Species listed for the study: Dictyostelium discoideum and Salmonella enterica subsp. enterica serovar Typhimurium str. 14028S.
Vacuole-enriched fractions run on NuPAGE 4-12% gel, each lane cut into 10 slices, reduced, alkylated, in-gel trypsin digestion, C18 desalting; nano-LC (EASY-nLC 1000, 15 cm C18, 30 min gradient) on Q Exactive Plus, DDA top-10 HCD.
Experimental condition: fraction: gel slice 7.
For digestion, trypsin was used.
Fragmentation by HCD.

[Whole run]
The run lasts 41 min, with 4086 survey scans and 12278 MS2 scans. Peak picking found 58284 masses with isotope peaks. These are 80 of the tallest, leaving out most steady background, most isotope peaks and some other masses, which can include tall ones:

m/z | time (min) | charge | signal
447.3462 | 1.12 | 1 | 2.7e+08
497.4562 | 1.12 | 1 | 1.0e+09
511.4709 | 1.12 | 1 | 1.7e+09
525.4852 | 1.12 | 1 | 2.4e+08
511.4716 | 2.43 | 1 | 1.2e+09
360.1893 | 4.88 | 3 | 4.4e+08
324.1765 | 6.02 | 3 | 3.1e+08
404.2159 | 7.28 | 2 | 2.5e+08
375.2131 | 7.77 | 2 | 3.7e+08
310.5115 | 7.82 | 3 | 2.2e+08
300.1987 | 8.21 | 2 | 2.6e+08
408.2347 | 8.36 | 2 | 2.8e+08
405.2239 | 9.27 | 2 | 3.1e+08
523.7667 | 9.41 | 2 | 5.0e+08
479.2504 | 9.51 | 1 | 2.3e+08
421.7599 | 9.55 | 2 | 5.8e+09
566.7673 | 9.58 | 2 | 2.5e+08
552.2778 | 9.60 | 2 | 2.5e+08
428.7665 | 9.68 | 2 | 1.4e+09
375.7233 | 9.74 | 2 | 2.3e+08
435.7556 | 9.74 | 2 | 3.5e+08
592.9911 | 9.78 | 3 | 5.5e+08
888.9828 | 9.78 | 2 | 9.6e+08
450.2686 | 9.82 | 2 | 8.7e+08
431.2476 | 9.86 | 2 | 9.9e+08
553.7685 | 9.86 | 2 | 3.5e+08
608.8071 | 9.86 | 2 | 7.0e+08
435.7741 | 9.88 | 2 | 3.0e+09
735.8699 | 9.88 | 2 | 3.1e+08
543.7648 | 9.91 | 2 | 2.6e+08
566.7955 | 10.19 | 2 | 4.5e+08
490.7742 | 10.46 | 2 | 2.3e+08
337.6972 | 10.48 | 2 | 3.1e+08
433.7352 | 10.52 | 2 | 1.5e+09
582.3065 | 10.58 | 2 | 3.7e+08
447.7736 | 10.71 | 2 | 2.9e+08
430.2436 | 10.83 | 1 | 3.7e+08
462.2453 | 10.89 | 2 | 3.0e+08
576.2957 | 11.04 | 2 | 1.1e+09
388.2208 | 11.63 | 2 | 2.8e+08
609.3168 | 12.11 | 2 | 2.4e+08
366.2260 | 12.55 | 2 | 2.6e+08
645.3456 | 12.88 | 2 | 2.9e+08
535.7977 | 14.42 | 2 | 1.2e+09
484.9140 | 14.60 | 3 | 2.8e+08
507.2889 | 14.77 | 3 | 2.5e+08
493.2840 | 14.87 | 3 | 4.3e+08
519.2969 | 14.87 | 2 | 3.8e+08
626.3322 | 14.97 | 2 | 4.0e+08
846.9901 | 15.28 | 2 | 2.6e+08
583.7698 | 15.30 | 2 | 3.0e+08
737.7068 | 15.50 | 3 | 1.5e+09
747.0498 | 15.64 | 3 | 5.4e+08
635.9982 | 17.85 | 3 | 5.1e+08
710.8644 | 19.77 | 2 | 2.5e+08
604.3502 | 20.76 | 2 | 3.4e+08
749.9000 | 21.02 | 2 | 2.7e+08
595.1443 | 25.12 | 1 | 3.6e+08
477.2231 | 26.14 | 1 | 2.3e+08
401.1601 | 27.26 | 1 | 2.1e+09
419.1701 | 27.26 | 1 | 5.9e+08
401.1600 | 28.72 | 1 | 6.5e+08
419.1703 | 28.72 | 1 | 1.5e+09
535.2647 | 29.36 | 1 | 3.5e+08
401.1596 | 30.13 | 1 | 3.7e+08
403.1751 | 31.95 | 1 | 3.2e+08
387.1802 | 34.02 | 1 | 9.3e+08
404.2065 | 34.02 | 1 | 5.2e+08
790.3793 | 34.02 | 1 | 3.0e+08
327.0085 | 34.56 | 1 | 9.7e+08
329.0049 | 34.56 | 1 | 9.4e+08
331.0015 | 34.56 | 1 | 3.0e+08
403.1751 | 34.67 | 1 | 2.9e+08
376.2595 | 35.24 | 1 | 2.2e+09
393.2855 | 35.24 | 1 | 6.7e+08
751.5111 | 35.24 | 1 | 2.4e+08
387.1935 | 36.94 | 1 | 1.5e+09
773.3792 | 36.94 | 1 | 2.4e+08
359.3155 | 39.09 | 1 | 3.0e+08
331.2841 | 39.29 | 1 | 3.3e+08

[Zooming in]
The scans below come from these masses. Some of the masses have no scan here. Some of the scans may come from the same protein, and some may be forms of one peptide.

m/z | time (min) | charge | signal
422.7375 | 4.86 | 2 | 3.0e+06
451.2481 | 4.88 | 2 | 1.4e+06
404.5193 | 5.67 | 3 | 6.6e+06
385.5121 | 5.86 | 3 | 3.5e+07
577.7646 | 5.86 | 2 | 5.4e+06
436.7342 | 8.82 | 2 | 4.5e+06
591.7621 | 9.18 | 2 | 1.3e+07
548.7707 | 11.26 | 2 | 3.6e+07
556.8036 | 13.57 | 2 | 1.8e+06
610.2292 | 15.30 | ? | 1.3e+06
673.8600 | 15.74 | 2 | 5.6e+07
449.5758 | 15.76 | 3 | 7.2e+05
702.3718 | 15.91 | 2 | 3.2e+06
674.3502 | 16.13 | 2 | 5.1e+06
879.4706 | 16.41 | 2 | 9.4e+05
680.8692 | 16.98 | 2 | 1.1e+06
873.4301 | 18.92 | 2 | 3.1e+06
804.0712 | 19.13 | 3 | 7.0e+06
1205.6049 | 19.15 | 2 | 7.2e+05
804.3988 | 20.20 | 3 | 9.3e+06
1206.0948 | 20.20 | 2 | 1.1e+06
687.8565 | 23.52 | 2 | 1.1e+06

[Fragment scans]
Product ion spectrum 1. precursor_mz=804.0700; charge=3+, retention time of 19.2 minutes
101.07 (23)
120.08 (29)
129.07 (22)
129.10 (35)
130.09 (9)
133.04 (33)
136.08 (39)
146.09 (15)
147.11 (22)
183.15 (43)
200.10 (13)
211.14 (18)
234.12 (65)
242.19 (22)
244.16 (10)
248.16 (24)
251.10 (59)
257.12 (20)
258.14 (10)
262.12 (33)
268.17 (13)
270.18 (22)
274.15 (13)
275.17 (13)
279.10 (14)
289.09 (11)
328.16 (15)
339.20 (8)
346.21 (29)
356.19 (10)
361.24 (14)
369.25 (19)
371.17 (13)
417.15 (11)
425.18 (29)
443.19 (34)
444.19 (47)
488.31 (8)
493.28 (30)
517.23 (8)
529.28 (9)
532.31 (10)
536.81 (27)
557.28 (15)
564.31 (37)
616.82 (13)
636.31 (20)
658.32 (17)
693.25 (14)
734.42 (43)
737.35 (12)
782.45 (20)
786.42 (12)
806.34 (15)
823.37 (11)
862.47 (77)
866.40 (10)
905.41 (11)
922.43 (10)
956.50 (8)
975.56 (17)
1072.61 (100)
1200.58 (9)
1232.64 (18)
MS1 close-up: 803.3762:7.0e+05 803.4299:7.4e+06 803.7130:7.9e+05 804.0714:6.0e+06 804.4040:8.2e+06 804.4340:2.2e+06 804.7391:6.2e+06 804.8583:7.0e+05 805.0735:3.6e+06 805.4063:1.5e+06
Best match: NFYGGNGIVGAQC(+57.02)PLGAGIAFAQK
How sure: 0.99
Fragment assignments:
m/z 101.07: imm Q
m/z 120.08: imm F
m/z 129.07: int(GA)
m/z 129.10: y1-H2O+
m/z 130.09: y1-NH3+
m/z 133.04: imm C(cam)
m/z 136.08: imm Y
m/z 147.11: y1+
m/z 183.15: int(PL-CO)
m/z 200.10: int(AQ)
m/z 211.14: int(PL)
m/z 234.12: a2+
m/z 257.12: int(GAQ)
m/z 258.14: y2-NH3+
m/z 262.12: b2+
m/z 268.17: int(PLG)
m/z 270.18: int(GIV)
m/z 274.15: y5-NH3++
m/z 275.17: y2+
m/z 289.09: int(QC(+57.02))
m/z 339.20: y6++
m/z 346.21: y3+
m/z 356.19: int(VGAQ)
m/z 371.17: int(C(+57.02)PL)
m/z 417.15: int(GAQC(+57.02))
m/z 425.18: b3+
m/z 493.28: y4+
m/z 536.81: y11++
m/z 564.31: y5+
m/z 616.82: y12++
m/z 693.25: b7-NH3+
m/z 734.42: y7+
m/z 806.34: b8-NH3+
m/z 823.37: b8+
m/z 862.47: y9+
m/z 905.41: b9-NH3+
m/z 922.43: b9+
m/z 956.50: y20-NH3++
m/z 975.56: y10+
m/z 1072.61: y11+
m/z 1232.64: y12+

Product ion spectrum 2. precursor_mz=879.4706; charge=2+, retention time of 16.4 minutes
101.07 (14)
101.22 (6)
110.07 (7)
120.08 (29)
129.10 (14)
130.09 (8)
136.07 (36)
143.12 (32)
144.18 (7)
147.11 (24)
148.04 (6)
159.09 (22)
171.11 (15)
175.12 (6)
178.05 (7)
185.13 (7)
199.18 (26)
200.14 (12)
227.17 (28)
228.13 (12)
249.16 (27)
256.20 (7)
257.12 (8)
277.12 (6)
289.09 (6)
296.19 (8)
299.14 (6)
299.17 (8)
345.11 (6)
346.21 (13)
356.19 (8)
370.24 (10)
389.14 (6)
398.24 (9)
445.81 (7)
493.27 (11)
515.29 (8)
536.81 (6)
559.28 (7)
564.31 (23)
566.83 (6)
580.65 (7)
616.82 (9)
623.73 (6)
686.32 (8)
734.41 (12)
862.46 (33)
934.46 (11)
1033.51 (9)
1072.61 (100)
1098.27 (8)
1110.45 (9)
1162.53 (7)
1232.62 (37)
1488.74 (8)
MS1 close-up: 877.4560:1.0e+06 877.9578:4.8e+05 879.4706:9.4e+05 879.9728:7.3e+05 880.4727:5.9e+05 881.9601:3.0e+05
Relative to scan 1, this peptide measures about 652.26 Da lighter. The peaks in common include scan 1's y4+, y5+, y7+, y9+, y11+, y11++, y12+ and y12++.
Best match: GIVGAQC(+57.02)PLGAGIAFAQK
How sure: 0.99
Fragment assignments:
m/z 101.07: imm Q
m/z 120.08: imm F
m/z 129.10: y1-H2O+
m/z 130.09: y1-NH3+
m/z 143.12: a2+
m/z 147.11: y1+
m/z 171.11: b2+
m/z 228.13: int(VGA)
m/z 257.12: int(GAQ)
m/z 289.09: int(QC(+57.02))
m/z 299.17: int(LGAG)
m/z 346.21: y3+
m/z 356.19: int(VGAQ)
m/z 370.24: a5+
m/z 398.24: b5+
m/z 493.27: y4+
m/z 536.81: y11++
m/z 564.31: y5+
m/z 616.82: y12++
m/z 686.32: b7+
m/z 734.41: y7+
m/z 862.46: y9+
m/z 1072.61: y11+
m/z 1232.62: y12+
m/z 1488.74: y15+

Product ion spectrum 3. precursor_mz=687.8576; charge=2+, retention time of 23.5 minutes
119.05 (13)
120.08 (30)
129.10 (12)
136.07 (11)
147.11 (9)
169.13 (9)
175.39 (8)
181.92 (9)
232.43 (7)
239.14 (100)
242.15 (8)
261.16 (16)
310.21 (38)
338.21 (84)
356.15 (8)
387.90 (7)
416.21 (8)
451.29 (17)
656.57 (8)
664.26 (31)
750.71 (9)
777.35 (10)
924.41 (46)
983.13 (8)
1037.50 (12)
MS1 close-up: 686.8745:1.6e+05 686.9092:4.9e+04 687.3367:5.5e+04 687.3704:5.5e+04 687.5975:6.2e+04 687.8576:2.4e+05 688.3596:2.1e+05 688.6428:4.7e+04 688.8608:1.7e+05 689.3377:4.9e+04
Best match: (+27.99)-LPVIFIC(+57.02)ENNK
How sure: 0.90
Fragment assignments:
m/z 120.08: imm F
m/z 129.10: y1-H2O+
m/z 147.11: y1+
m/z 239.14: b2+
m/z 261.16: y2+
m/z 310.21: a3+
m/z 338.21: b3+
m/z 451.29: b4+
m/z 664.26: y5+
m/z 777.35: y6+
m/z 924.41: y7+
m/z 1037.50: y8+

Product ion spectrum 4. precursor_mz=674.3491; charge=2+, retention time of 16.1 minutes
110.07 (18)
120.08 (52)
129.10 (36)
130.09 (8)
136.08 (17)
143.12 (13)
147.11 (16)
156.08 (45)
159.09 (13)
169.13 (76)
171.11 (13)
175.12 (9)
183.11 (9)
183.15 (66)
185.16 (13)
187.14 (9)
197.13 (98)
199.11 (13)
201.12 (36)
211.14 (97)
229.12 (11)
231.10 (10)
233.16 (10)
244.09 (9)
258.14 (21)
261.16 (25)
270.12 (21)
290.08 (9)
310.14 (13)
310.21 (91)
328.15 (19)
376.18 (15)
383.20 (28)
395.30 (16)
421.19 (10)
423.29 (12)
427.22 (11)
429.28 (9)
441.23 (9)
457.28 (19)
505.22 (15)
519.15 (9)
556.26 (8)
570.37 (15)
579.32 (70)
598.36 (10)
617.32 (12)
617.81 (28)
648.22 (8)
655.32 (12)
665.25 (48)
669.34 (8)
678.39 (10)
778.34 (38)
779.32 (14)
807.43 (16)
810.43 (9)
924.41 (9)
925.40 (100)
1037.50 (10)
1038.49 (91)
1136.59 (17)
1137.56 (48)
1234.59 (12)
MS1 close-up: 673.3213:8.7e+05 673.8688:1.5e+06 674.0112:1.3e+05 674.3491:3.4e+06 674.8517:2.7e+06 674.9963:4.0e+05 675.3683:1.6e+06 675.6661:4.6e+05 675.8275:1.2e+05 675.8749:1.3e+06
Best match: LPVIFIC(+57.02)EN(+0.98)NK
How sure: 0.85
Other candidates: LPVIFIC(+57.02)ENN(+0.98)K, 0.10
Too few site-determining ions to place the modification firmly.
Fragment assignments for the leading candidate:
m/z 120.08: imm F
m/z 129.10: y1-H2O+
m/z 130.09: y1-NH3+
m/z 147.11: y1+
m/z 169.13: int(PV-CO)
m/z 183.15: a2+
m/z 197.13: int(PV)
m/z 211.14: b2+
m/z 261.16: y2+
m/z 290.08: int(C(+57.02)E)
m/z 310.21: b3+
m/z 376.18: y3+
m/z 395.30: a4+
m/z 421.19: int(FIC(+57.02))
m/z 423.29: b4+
m/z 457.28: int(PVIF)
m/z 505.22: y4+
m/z 519.15: int(C(+57.02)EN(+0.98)N)
m/z 570.37: b5+
m/z 617.81: y10++
m/z 648.22: y5-NH3+
m/z 665.25: y5+
m/z 778.34: y6+
m/z 925.40: y7+
m/z 1038.49: y8+
m/z 1137.56: y9+

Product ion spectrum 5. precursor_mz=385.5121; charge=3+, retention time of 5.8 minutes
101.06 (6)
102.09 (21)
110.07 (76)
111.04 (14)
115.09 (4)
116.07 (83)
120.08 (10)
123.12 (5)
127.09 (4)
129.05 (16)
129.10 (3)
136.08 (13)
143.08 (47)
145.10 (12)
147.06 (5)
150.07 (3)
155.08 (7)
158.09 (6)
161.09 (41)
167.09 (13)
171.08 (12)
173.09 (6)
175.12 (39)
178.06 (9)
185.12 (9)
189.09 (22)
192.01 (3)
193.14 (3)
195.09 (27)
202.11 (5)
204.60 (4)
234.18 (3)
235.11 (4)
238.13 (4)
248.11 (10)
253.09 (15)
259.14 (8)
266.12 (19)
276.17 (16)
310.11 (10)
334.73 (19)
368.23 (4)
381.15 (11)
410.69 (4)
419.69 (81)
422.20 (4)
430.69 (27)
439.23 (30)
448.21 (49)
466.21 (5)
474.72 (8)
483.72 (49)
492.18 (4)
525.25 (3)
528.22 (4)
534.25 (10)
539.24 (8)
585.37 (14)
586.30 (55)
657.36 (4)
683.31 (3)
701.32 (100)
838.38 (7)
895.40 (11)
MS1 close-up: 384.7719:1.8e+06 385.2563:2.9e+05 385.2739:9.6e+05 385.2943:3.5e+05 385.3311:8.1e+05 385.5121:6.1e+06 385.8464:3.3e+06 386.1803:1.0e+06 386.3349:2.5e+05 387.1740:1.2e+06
Best match: STAGHDFYTR
How sure: 0.99
Fragment assignments:
m/z 110.07: imm H
m/z 120.08: imm F
m/z 136.08: imm Y
m/z 145.10: int(TA-CO)
m/z 155.08: int(TA-H2O)
m/z 158.09: y1-NH3+
m/z 161.09: a2+
m/z 167.09: int(GH-CO)
m/z 171.08: b2-H2O+
m/z 173.09: int(TA)
m/z 175.12: y1+
m/z 189.09: b2+
m/z 195.09: int(GH)
m/z 253.09: int(HD)
m/z 259.14: y2-NH3+
m/z 266.12: int(AGH)
m/z 276.17: y2+
m/z 310.11: int(GHD)
m/z 381.15: int(AGHD)
m/z 410.69: y6-H2O++
m/z 419.69: y6++
m/z 422.20: y3-NH3+
m/z 439.23: y3+
m/z 448.21: y7++
m/z 474.72: y8-H2O++
m/z 483.72: y8++
m/z 525.25: y9-H2O++
m/z 534.25: y9++
m/z 586.30: y4+
m/z 683.31: y5-H2O+
m/z 701.32: y5+
m/z 838.38: y6+
m/z 895.40: y7+

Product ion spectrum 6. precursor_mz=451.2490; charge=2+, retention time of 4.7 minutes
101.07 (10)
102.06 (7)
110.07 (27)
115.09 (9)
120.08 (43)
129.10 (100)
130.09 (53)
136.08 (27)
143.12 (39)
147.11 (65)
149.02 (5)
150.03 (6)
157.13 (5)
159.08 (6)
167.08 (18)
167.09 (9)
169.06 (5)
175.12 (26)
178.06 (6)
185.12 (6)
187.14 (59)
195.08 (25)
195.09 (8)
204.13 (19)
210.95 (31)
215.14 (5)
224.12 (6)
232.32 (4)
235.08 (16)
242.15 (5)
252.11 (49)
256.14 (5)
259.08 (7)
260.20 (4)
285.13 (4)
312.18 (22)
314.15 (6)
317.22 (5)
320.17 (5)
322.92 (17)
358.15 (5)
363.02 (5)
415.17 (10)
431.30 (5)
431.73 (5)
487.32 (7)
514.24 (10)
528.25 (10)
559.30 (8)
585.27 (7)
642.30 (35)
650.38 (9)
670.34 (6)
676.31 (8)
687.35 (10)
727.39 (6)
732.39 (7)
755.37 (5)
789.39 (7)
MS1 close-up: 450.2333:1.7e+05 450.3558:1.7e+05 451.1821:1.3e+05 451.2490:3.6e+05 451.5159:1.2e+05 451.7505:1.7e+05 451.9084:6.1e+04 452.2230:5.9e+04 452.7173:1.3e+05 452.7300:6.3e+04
Best match: GH(+57.02)YVAGLK
How sure: 0.50
Other candidates: (+57.02)-GHYVAGLK, 0.20
Too few site-determining ions to place the modification firmly.
Fragment assignments for the leading candidate:
m/z 110.07: imm H
m/z 129.10: y1-H2O+
m/z 130.09: y1-NH3+
m/z 136.08: imm Y
m/z 147.11: y1+
m/z 224.12: a2+
m/z 242.15: int(AGL)
m/z 252.11: b2+
m/z 260.20: y2+
m/z 317.22: y3+
m/z 415.17: b3+
m/z 487.32: y5+
m/z 514.24: b4+
m/z 585.27: b5+
m/z 642.30: b6+
m/z 650.38: y6+
m/z 727.39: a7+
m/z 755.37: b7+

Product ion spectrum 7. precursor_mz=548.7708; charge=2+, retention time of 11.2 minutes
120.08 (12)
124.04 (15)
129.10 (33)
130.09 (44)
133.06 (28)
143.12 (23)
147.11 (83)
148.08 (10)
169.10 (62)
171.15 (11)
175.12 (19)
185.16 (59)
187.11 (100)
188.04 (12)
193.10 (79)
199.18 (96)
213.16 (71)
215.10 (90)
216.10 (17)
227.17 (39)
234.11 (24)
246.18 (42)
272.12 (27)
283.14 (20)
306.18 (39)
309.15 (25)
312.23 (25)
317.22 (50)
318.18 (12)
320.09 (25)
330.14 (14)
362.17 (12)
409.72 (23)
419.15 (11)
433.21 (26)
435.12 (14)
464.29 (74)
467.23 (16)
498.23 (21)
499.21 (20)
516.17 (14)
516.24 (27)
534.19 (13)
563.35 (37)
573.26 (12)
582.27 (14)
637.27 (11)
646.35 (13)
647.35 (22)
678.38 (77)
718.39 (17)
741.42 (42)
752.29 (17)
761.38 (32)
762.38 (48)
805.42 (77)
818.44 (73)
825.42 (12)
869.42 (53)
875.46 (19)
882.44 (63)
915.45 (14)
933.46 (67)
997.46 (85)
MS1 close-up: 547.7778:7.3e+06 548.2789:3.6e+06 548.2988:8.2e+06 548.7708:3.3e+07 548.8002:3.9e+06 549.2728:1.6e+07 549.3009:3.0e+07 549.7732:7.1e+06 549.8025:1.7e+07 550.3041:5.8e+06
Best match: VDGM(+15.99)DVFAVK
How sure: 0.99
Fragment assignments:
m/z 120.08: imm F
m/z 129.10: y1-H2O+
m/z 130.09: y1-NH3+
m/z 147.11: y1+
m/z 187.11: a2+
m/z 215.10: b2+
m/z 246.18: y2+
m/z 272.12: b3+
m/z 317.22: y3+
m/z 318.18: int(VFA)
m/z 320.09: int(DGM(+15.99))
m/z 362.17: int(DVF)
m/z 419.15: b4+
m/z 433.21: y8-NH3++
m/z 435.12: int(DGM(+15.99)D)
m/z 464.29: y4+
m/z 516.17: b5-H2O+
m/z 534.19: b5+
m/z 563.35: y5+
m/z 678.38: y6+
m/z 818.44: y8-CH4SO+
m/z 825.42: y7+
m/z 882.44: y8+
m/z 933.46: y9-CH4SO+
m/z 997.46: y9+

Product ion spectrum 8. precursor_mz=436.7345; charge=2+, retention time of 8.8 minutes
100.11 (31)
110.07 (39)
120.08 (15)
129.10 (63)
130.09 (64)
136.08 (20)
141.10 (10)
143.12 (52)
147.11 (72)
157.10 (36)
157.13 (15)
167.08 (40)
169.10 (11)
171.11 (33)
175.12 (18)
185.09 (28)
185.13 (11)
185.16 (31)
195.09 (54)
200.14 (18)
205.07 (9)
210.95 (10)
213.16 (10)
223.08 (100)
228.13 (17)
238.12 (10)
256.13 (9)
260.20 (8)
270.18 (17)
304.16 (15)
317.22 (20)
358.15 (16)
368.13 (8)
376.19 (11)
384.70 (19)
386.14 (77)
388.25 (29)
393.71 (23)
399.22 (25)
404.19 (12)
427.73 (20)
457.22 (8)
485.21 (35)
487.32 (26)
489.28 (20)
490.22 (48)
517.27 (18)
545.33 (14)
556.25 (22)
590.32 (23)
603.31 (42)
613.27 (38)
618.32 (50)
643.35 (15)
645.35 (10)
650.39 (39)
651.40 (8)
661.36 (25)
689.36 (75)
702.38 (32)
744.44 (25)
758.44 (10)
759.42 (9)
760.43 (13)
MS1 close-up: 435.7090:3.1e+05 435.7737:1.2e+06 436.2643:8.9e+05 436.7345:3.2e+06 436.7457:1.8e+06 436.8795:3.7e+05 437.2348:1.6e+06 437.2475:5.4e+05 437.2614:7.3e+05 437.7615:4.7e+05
Best match: (+27.99)-GHYVAGLK
How sure: 0.80
Fragment assignments:
m/z 110.07: imm H
m/z 129.10: y1-H2O+
m/z 130.09: y1-NH3+
m/z 136.08: imm Y
m/z 143.12: int(VA-CO)
m/z 147.11: y1+
m/z 171.11: int(VA)
m/z 195.09: a2+
m/z 205.07: b2-H2O+
m/z 223.08: b2+
m/z 228.13: int(VAG)
m/z 260.20: y2+
m/z 317.22: y3+
m/z 358.15: a3+
m/z 368.13: b3-H2O+
m/z 386.14: b3+
m/z 388.25: y4+
m/z 427.73: prec-H2O++
m/z 457.22: a4+
m/z 485.21: b4+
m/z 487.32: y5+
m/z 556.25: b5+
m/z 613.27: b6+
m/z 650.39: y6+

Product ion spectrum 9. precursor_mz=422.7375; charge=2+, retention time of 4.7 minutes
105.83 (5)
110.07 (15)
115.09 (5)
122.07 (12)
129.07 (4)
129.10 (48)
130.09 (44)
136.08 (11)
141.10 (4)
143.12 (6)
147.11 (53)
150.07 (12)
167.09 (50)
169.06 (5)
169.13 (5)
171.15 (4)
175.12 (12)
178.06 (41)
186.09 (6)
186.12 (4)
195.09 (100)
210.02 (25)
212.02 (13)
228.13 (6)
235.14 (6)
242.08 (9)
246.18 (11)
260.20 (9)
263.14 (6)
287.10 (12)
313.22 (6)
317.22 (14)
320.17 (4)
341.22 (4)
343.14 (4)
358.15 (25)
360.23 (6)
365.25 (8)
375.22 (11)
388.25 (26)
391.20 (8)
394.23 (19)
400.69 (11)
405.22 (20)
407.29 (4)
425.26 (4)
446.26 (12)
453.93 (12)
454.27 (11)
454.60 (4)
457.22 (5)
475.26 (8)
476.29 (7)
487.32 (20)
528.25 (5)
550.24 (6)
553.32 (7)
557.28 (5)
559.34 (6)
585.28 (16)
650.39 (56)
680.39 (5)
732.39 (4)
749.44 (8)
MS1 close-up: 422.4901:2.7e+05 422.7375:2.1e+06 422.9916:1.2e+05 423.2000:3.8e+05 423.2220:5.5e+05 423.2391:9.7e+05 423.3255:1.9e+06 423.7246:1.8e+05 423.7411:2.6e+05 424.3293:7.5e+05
Best match: GHYVAGLK
How sure: 0.99
Fragment assignments:
m/z 110.07: imm H
m/z 129.07: int(AG)
m/z 129.10: y1-H2O+
m/z 130.09: y1-NH3+
m/z 136.08: imm Y
m/z 147.11: y1+
m/z 167.09: a2+
m/z 195.09: b2+
m/z 228.13: int(VAG)
m/z 235.14: int(YV-CO)
m/z 260.20: y2+
m/z 263.14: int(YV)
m/z 317.22: y3+
m/z 341.22: int(VAGL)
m/z 358.15: b3+
m/z 388.25: y4+
m/z 391.20: int(YVAG)
m/z 394.23: y7++
m/z 457.22: b4+
m/z 487.32: y5+
m/z 528.25: b5+
m/z 557.28: a6+
m/z 585.28: b6+
m/z 650.39: y6+

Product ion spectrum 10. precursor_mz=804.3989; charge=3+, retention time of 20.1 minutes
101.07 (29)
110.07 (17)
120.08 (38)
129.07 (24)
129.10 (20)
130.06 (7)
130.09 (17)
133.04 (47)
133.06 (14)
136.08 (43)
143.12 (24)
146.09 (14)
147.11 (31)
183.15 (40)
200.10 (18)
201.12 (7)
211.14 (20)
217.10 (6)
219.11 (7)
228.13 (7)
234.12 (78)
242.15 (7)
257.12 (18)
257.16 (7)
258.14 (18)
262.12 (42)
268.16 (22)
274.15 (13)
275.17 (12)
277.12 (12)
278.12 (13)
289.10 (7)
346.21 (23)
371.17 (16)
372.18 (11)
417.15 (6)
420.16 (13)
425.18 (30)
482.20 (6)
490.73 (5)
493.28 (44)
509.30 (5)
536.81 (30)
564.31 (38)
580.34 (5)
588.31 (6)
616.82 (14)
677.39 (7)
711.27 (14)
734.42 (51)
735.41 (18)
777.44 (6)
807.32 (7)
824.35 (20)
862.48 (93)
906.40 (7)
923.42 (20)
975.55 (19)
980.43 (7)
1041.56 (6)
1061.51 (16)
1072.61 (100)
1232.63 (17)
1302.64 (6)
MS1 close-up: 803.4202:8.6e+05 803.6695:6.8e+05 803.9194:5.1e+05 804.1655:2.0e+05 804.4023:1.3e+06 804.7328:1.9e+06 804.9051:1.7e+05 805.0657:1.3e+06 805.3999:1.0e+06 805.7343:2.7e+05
Compared with scan 1, this peptide measures about 0.99 Da heavier. The peaks in common include that scan's y5+, y7+, y9+, y10+, y11+, y11++, y12+ and y12++. Shifted by that mass: that scan's b8+ to 824.35, b9+ to 923.42.
Best match: NFYGGN(+0.98)GIVGAQC(+57.02)PLGAGIAFAQK
How sure: 0.95
Fragment assignments:
m/z 101.07: imm Q
m/z 120.08: imm F
m/z 129.07: int(GA)
m/z 129.10: y1-H2O+
m/z 130.09: y1-NH3+
m/z 133.04: imm C(cam)
m/z 136.08: imm Y
m/z 147.11: y1+
m/z 183.15: int(PL-CO)
m/z 200.10: int(AQ)
m/z 211.14: int(PL)
m/z 219.11: int(AF)
m/z 228.13: int(VGA)
m/z 234.12: a2+
m/z 242.15: int(LGA)
m/z 257.12: int(GAQ)
m/z 257.16: y2-H2O+
m/z 258.14: y2-NH3+
m/z 262.12: b2+
m/z 268.16: int(PLG)
m/z 274.15: y5-NH3++
m/z 275.17: y2+
m/z 289.10: int(QC(+57.02))
m/z 346.21: y3+
m/z 371.17: int(C(+57.02)PL)
m/z 417.15: int(GAQC(+57.02))
m/z 425.18: b3+
m/z 482.20: b4+
m/z 493.28: y4+
m/z 509.30: int(PLGAGI)
m/z 536.81: y11++
m/z 564.31: y5+
m/z 616.82: y12++
m/z 677.39: y6+
m/z 711.27: b7+
m/z 734.42: y7+
m/z 807.32: b8-NH3+
m/z 824.35: b8+
m/z 862.48: y9+
m/z 906.40: b9-NH3+
m/z 923.42: b9+
m/z 975.55: y10+
m/z 980.43: b10+
m/z 1072.61: y11+
m/z 1232.63: y12+

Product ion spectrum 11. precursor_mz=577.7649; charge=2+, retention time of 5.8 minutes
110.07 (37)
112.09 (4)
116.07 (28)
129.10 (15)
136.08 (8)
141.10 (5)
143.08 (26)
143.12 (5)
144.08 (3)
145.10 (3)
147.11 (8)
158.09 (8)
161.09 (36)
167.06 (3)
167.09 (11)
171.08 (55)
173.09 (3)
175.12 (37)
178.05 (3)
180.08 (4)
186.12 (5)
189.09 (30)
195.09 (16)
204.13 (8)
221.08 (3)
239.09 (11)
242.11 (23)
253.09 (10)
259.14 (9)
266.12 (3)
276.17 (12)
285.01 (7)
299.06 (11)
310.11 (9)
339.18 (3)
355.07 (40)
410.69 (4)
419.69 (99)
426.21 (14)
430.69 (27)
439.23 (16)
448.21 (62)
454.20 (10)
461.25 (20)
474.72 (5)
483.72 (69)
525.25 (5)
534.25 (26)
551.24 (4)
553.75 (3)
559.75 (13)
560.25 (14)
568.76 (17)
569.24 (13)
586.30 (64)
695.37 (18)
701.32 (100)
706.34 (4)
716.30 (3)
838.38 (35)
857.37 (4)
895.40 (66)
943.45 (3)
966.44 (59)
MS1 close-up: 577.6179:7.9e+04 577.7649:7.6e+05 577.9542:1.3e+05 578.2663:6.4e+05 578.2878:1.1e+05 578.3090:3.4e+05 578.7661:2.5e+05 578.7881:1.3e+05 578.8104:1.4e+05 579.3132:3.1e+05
The same neutral mass as scan 5, in a different charge state and at about the same time. Recurring here: scan 5's y4+, y5+, y6+, y6++, y7+, y7++, y8++ and y9++.
Best match: STAGHDFYTR
How sure: 0.99
Fragment assignments:
m/z 110.07: imm H
m/z 112.09: imm R-NH3
m/z 136.08: imm Y
m/z 145.10: int(TA-CO)
m/z 158.09: y1-NH3+
m/z 161.09: a2+
m/z 167.09: int(GH-CO)
m/z 171.08: b2-H2O+
m/z 173.09: int(TA)
m/z 175.12: y1+
m/z 189.09: b2+
m/z 195.09: int(GH)
m/z 242.11: b3-H2O+
m/z 253.09: int(HD)
m/z 259.14: y2-NH3+
m/z 266.12: int(AGH)
m/z 276.17: y2+
m/z 310.11: int(GHD)
m/z 410.69: y6-H2O++
m/z 419.69: y6++
m/z 426.21: a5+
m/z 439.23: y3+
m/z 448.21: y7++
m/z 454.20: b5+
m/z 474.72: y8-H2O++
m/z 483.72: y8++
m/z 525.25: y9-H2O++
m/z 534.25: y9++
m/z 568.76: prec-H2O++
m/z 586.30: y4+
m/z 701.32: y5+
m/z 716.30: b7+
m/z 838.38: y6+
m/z 895.40: y7+
m/z 966.44: y8+

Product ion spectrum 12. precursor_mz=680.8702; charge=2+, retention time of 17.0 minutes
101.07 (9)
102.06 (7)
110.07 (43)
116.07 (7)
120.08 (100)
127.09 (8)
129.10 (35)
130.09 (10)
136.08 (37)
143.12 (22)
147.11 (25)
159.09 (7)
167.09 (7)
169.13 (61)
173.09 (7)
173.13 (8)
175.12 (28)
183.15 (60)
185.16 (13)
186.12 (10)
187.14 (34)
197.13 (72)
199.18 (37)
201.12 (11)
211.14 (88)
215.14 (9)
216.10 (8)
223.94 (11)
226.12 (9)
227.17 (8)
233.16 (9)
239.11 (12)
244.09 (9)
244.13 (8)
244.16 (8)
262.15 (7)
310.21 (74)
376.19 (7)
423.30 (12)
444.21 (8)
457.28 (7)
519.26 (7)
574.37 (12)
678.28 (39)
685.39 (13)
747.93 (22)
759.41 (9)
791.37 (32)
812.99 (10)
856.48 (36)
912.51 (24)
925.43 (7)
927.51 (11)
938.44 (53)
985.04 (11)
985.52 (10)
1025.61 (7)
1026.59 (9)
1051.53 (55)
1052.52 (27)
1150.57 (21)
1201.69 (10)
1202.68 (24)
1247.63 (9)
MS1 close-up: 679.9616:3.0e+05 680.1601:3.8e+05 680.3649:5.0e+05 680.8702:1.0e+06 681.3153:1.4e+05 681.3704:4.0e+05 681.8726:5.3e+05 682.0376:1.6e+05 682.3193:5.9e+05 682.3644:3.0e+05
Compared with scan 4, the neutral mass is about 13.04 Da heavier. Shared peaks include that scan's b2+, b3+, b4+ and y1+. Shifted by that mass: scan 4's y5+ to 678.28, y6+ to 791.37, y7+ to 938.44, y8+ to 1051.53.
Best match: LPVIFIC(+57.02)E(+14.02)NNK
How sure: 0.85
Fragment assignments:
m/z 120.08: imm F
m/z 129.10: y1-H2O+
m/z 130.09: y1-NH3+
m/z 147.11: y1+
m/z 169.13: int(PV-CO)
m/z 183.15: a2+
m/z 197.13: int(PV)
m/z 211.14: b2+
m/z 244.13: y2-NH3+
m/z 310.21: b3+
m/z 423.30: b4+
m/z 457.28: int(PVIF)
m/z 678.28: y5+
m/z 791.37: y6+
m/z 938.44: y7+
m/z 1051.53: y8+
m/z 1150.57: y9+
m/z 1247.63: y10+

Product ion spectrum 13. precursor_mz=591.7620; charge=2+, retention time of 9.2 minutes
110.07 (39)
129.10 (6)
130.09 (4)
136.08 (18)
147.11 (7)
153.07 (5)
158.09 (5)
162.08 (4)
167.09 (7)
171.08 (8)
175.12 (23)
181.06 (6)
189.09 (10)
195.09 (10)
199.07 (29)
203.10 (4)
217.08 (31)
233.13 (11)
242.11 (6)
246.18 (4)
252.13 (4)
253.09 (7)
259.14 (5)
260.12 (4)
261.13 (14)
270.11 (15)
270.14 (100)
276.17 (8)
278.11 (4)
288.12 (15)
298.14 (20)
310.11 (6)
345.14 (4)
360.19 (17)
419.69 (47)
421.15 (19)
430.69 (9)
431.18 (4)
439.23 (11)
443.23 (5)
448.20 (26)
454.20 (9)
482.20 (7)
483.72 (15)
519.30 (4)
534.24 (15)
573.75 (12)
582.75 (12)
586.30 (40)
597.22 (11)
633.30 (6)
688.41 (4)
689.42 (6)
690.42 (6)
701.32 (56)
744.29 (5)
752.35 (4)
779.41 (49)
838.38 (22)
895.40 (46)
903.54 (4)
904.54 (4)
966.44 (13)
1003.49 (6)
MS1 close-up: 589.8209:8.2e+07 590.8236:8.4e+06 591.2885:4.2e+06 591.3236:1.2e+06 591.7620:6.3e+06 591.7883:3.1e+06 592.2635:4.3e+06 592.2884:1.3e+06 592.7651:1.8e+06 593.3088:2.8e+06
Against scan 11, this peptide measures about 27.99 Da heavier. Shared peaks include that scan's y4+, y5+, y6+, y6++, y7+, y7++, y8+ and y8++. Moved by the same mass: scan 11's b2+ to 217.08, b5+ to 482.20, b7+ to 744.29.
Best match: (+27.99)-STAGHDFYTR
How sure: 0.80
Other candidates: S(+27.99)TAGHDFYTR, 0.10
Too few site-determining ions to place the modification firmly.
Fragment assignments for the leading candidate:
m/z 110.07: imm H
m/z 136.08: imm Y
m/z 158.09: y1-NH3+
m/z 167.09: int(GH-CO)
m/z 175.12: y1+
m/z 189.09: a2+
m/z 195.09: int(GH)
m/z 199.07: b2-H2O+
m/z 217.08: b2+
m/z 253.09: int(HD)
m/z 259.14: y2-NH3+
m/z 260.12: a3+
m/z 270.11: b3-H2O+
m/z 276.17: y2+
m/z 288.12: b3+
m/z 310.11: int(GHD)
m/z 345.14: b4+
m/z 419.69: y6++
m/z 439.23: y3+
m/z 448.20: y7++
m/z 454.20: a5+
m/z 482.20: b5+
m/z 483.72: y8++
m/z 582.75: prec-H2O++
m/z 586.30: y4+
m/z 597.22: b6+
m/z 701.32: y5+
m/z 744.29: b7+
m/z 838.38: y6+
m/z 895.40: y7+
m/z 966.44: y8+

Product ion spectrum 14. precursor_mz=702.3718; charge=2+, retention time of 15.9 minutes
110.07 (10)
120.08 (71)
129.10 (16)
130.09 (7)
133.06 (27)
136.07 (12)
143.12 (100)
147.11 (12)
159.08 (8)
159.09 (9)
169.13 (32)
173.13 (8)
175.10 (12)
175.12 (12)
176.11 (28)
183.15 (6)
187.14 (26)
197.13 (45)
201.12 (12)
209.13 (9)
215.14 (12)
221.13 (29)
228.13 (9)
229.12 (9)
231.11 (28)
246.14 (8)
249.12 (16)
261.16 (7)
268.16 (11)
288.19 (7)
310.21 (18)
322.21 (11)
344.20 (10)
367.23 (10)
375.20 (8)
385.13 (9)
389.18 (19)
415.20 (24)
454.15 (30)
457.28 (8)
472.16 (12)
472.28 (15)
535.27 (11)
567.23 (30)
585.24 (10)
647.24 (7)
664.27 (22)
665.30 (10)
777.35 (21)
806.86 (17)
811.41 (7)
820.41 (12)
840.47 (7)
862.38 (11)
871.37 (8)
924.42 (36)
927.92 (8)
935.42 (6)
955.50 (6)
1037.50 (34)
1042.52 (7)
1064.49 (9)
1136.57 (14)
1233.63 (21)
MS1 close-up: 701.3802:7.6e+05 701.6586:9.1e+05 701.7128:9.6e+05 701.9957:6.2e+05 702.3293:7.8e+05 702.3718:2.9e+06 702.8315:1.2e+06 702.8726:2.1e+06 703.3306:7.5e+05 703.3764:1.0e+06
Against scan 3, this peptide measures about 29.03 Da heavier. The peaks in common include scan 3's y1+, y2+, y5+, y6+, y7+ and y8+. Shifted by that mass: scan 3's b2+ to 268.16, b3+ to 367.23.
Best match: (+57.02)-LPVIFIC(+57.02)ENNK
How sure: 0.85
Fragment assignments:
m/z 120.08: imm F
m/z 129.10: y1-H2O+
m/z 130.09: y1-NH3+
m/z 143.12: a1+
m/z 147.11: y1+
m/z 261.16: y2+
m/z 268.16: b2+
m/z 310.21: int(PVI)
m/z 367.23: b3+
m/z 375.20: y3+
m/z 389.18: y6++
m/z 457.28: int(PVIF)
m/z 647.24: y5-NH3+
m/z 664.27: y5+
m/z 777.35: y6+
m/z 924.42: y7+
m/z 1037.50: y8+
m/z 1136.57: y9+
m/z 1233.63: y10+

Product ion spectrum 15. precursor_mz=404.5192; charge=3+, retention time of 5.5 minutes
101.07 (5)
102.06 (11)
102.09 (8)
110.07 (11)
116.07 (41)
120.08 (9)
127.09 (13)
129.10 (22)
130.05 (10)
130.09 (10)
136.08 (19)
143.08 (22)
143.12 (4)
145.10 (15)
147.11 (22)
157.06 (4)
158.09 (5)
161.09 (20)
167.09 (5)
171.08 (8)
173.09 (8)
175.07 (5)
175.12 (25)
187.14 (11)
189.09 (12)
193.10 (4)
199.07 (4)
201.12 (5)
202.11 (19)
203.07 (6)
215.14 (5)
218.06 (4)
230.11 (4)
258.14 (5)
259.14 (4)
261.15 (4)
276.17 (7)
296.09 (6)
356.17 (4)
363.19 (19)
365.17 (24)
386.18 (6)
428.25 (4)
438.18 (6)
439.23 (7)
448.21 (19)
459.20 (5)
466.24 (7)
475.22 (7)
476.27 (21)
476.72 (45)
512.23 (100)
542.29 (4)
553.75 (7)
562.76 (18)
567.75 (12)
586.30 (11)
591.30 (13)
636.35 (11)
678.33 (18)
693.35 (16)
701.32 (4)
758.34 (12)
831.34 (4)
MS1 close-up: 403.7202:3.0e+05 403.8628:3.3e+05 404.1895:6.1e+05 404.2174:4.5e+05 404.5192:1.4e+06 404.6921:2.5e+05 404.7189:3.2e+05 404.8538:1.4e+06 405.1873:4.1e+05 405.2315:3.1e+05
Relative to scan 11, this peptide measures about 57.02 Da heavier. The peaks in common include scan 11's b2+, y1+, y2+, y3+ and y4+. Moved by the same mass, divided by the ion's charge: that scan's y5+ to 758.34, y6++ to 448.21, y7++ to 476.72, y8++ to 512.23, y9++ to 562.76.
Best match: STAGHD(+57.02)FYTR
How sure: 0.60
Other candidates: STAGH(+57.02)DFYTR, 0.15
Too few site-determining ions to place the modification firmly.
Fragment assignments for the leading candidate:
m/z 110.07: imm H
m/z 120.08: imm F
m/z 136.08: imm Y
m/z 145.10: int(TA-CO)
m/z 158.09: y1-NH3+
m/z 161.09: a2+
m/z 171.08: b2-H2O+
m/z 173.09: int(TA)
m/z 175.12: y1+
m/z 189.09: b2+
m/z 230.11: int(TAG)
m/z 259.14: y2-NH3+
m/z 276.17: y2+
m/z 438.18: int(AGHD(+57.02))
m/z 439.23: y3+
m/z 448.21: y6++
m/z 476.72: y7++
m/z 512.23: y8++
m/z 553.75: y9-H2O++
m/z 562.76: y9++
m/z 586.30: y4+
m/z 758.34: y5+

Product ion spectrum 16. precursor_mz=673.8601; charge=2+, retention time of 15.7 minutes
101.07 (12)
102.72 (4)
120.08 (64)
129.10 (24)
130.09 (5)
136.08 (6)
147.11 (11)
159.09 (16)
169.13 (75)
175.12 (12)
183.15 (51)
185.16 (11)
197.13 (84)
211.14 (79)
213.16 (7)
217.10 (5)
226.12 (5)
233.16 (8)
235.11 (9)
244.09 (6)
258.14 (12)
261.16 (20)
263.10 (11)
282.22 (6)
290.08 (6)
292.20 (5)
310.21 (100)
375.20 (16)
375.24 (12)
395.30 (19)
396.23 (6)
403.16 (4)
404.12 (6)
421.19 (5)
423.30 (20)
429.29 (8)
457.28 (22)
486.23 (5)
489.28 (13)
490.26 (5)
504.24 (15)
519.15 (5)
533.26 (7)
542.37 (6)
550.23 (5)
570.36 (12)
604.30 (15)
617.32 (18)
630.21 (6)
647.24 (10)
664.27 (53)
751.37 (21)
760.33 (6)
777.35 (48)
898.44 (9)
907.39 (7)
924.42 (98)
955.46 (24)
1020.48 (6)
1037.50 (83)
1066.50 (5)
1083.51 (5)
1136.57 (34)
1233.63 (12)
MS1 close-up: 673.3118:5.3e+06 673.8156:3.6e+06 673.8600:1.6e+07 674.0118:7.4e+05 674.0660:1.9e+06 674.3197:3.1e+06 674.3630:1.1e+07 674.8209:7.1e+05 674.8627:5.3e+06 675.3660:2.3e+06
Relative to scan 14, the neutral mass is about 57.02 Da lighter. The peaks in common include scan 14's y2+, y3+, y5+, y6+, y7+, y8+, y9+ and y10+. Moved by the same mass: scan 14's b2+ to 211.14, b3+ to 310.21.
Best match: LPVIFIC(+57.02)ENNK
How sure: 0.99
Fragment assignments:
m/z 120.08: imm F
m/z 129.10: y1-H2O+
m/z 130.09: y1-NH3+
m/z 147.11: y1+
m/z 169.13: int(PV-CO)
m/z 183.15: a2+
m/z 185.16: int(VI-CO)
m/z 197.13: int(PV)
m/z 211.14: b2+
m/z 213.16: int(VI)
m/z 244.09: int(EN)
m/z 261.16: y2+
m/z 282.22: a3+
m/z 290.08: int(C(+57.02)E)
m/z 292.20: b3-H2O+
m/z 310.21: b3+
m/z 375.20: y3+
m/z 395.30: a4+
m/z 403.16: int(IC(+57.02)E)
m/z 404.12: int(C(+57.02)EN)
m/z 421.19: int(FIC(+57.02))
m/z 423.30: b4+
m/z 457.28: int(PVIF)
m/z 486.23: y4-H2O+
m/z 504.24: y4+
m/z 542.37: a5+
m/z 570.36: b5+
m/z 617.32: y10++
m/z 647.24: y5-NH3+
m/z 664.27: y5+
m/z 760.33: y6-NH3+
m/z 777.35: y6+
m/z 907.39: y7-NH3+
m/z 924.42: y7+
m/z 1020.48: y8-NH3+
m/z 1037.50: y8+
m/z 1136.57: y9+
m/z 1233.63: y10+

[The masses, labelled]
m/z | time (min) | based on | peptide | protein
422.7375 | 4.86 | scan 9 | GHYVAGLK | pdhA
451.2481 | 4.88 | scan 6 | GH(+57.02)YVAGLK (uncertain) | pdhA, if the peptide is right
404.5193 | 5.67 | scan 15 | STAGHD(+57.02)FYTR (uncertain) | pdhA, if the peptide is right
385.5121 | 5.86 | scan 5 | STAGHDFYTR | pdhA
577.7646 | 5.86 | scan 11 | STAGHDFYTR | pdhA
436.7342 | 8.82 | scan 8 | (+27.99)-GHYVAGLK (uncertain) | pdhA, if the peptide is right
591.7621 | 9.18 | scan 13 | (+27.99)-STAGHDFYTR (site uncertain) | pdhA
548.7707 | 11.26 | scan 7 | VDGM(+15.99)DVFAVK | pdhA
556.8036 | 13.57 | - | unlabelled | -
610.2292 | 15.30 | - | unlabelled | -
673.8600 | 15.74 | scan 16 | LPVIFIC(+57.02)ENNK | pdhA
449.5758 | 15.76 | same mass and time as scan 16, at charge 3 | LPVIFIC(+57.02)ENNK | pdhA
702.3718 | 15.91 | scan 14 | (+57.02)-LPVIFIC(+57.02)ENNK | pdhA
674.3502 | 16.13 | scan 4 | LPVIFIC(+57.02)EN(+0.98)NK (site uncertain) | pdhA
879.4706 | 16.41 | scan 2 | GIVGAQC(+57.02)PLGAGIAFAQK | pdhA
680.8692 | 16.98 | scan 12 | LPVIFIC(+57.02)E(+14.02)NNK | pdhA
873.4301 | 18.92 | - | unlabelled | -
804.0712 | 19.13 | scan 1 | NFYGGNGIVGAQC(+57.02)PLGAGIAFAQK | pdhA
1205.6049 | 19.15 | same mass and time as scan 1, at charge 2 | NFYGGNGIVGAQC(+57.02)PLGAGIAFAQK | pdhA
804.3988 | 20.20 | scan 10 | NFYGGN(+0.98)GIVGAQC(+57.02)PLGAGIAFAQK | pdhA
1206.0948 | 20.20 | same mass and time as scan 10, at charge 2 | NFYGGN(+0.98)GIVGAQC(+57.02)PLGAGIAFAQK | pdhA
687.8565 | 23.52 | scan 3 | (+27.99)-LPVIFIC(+57.02)ENNK | pdhA

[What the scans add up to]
- Scans 1, 2, 3, 4, 5, 7, 9, 10, 11, 12, 13, 14 and 16: 6 peptides of Pyruvate dehydrogenase E1 component subunit alpha, mitochondrial (pdhA, Q54C70). These scans cover residues 150-173, 207-217 and 227-254 of its 377 residues. Scans 6, 8 and 15 may belong here too.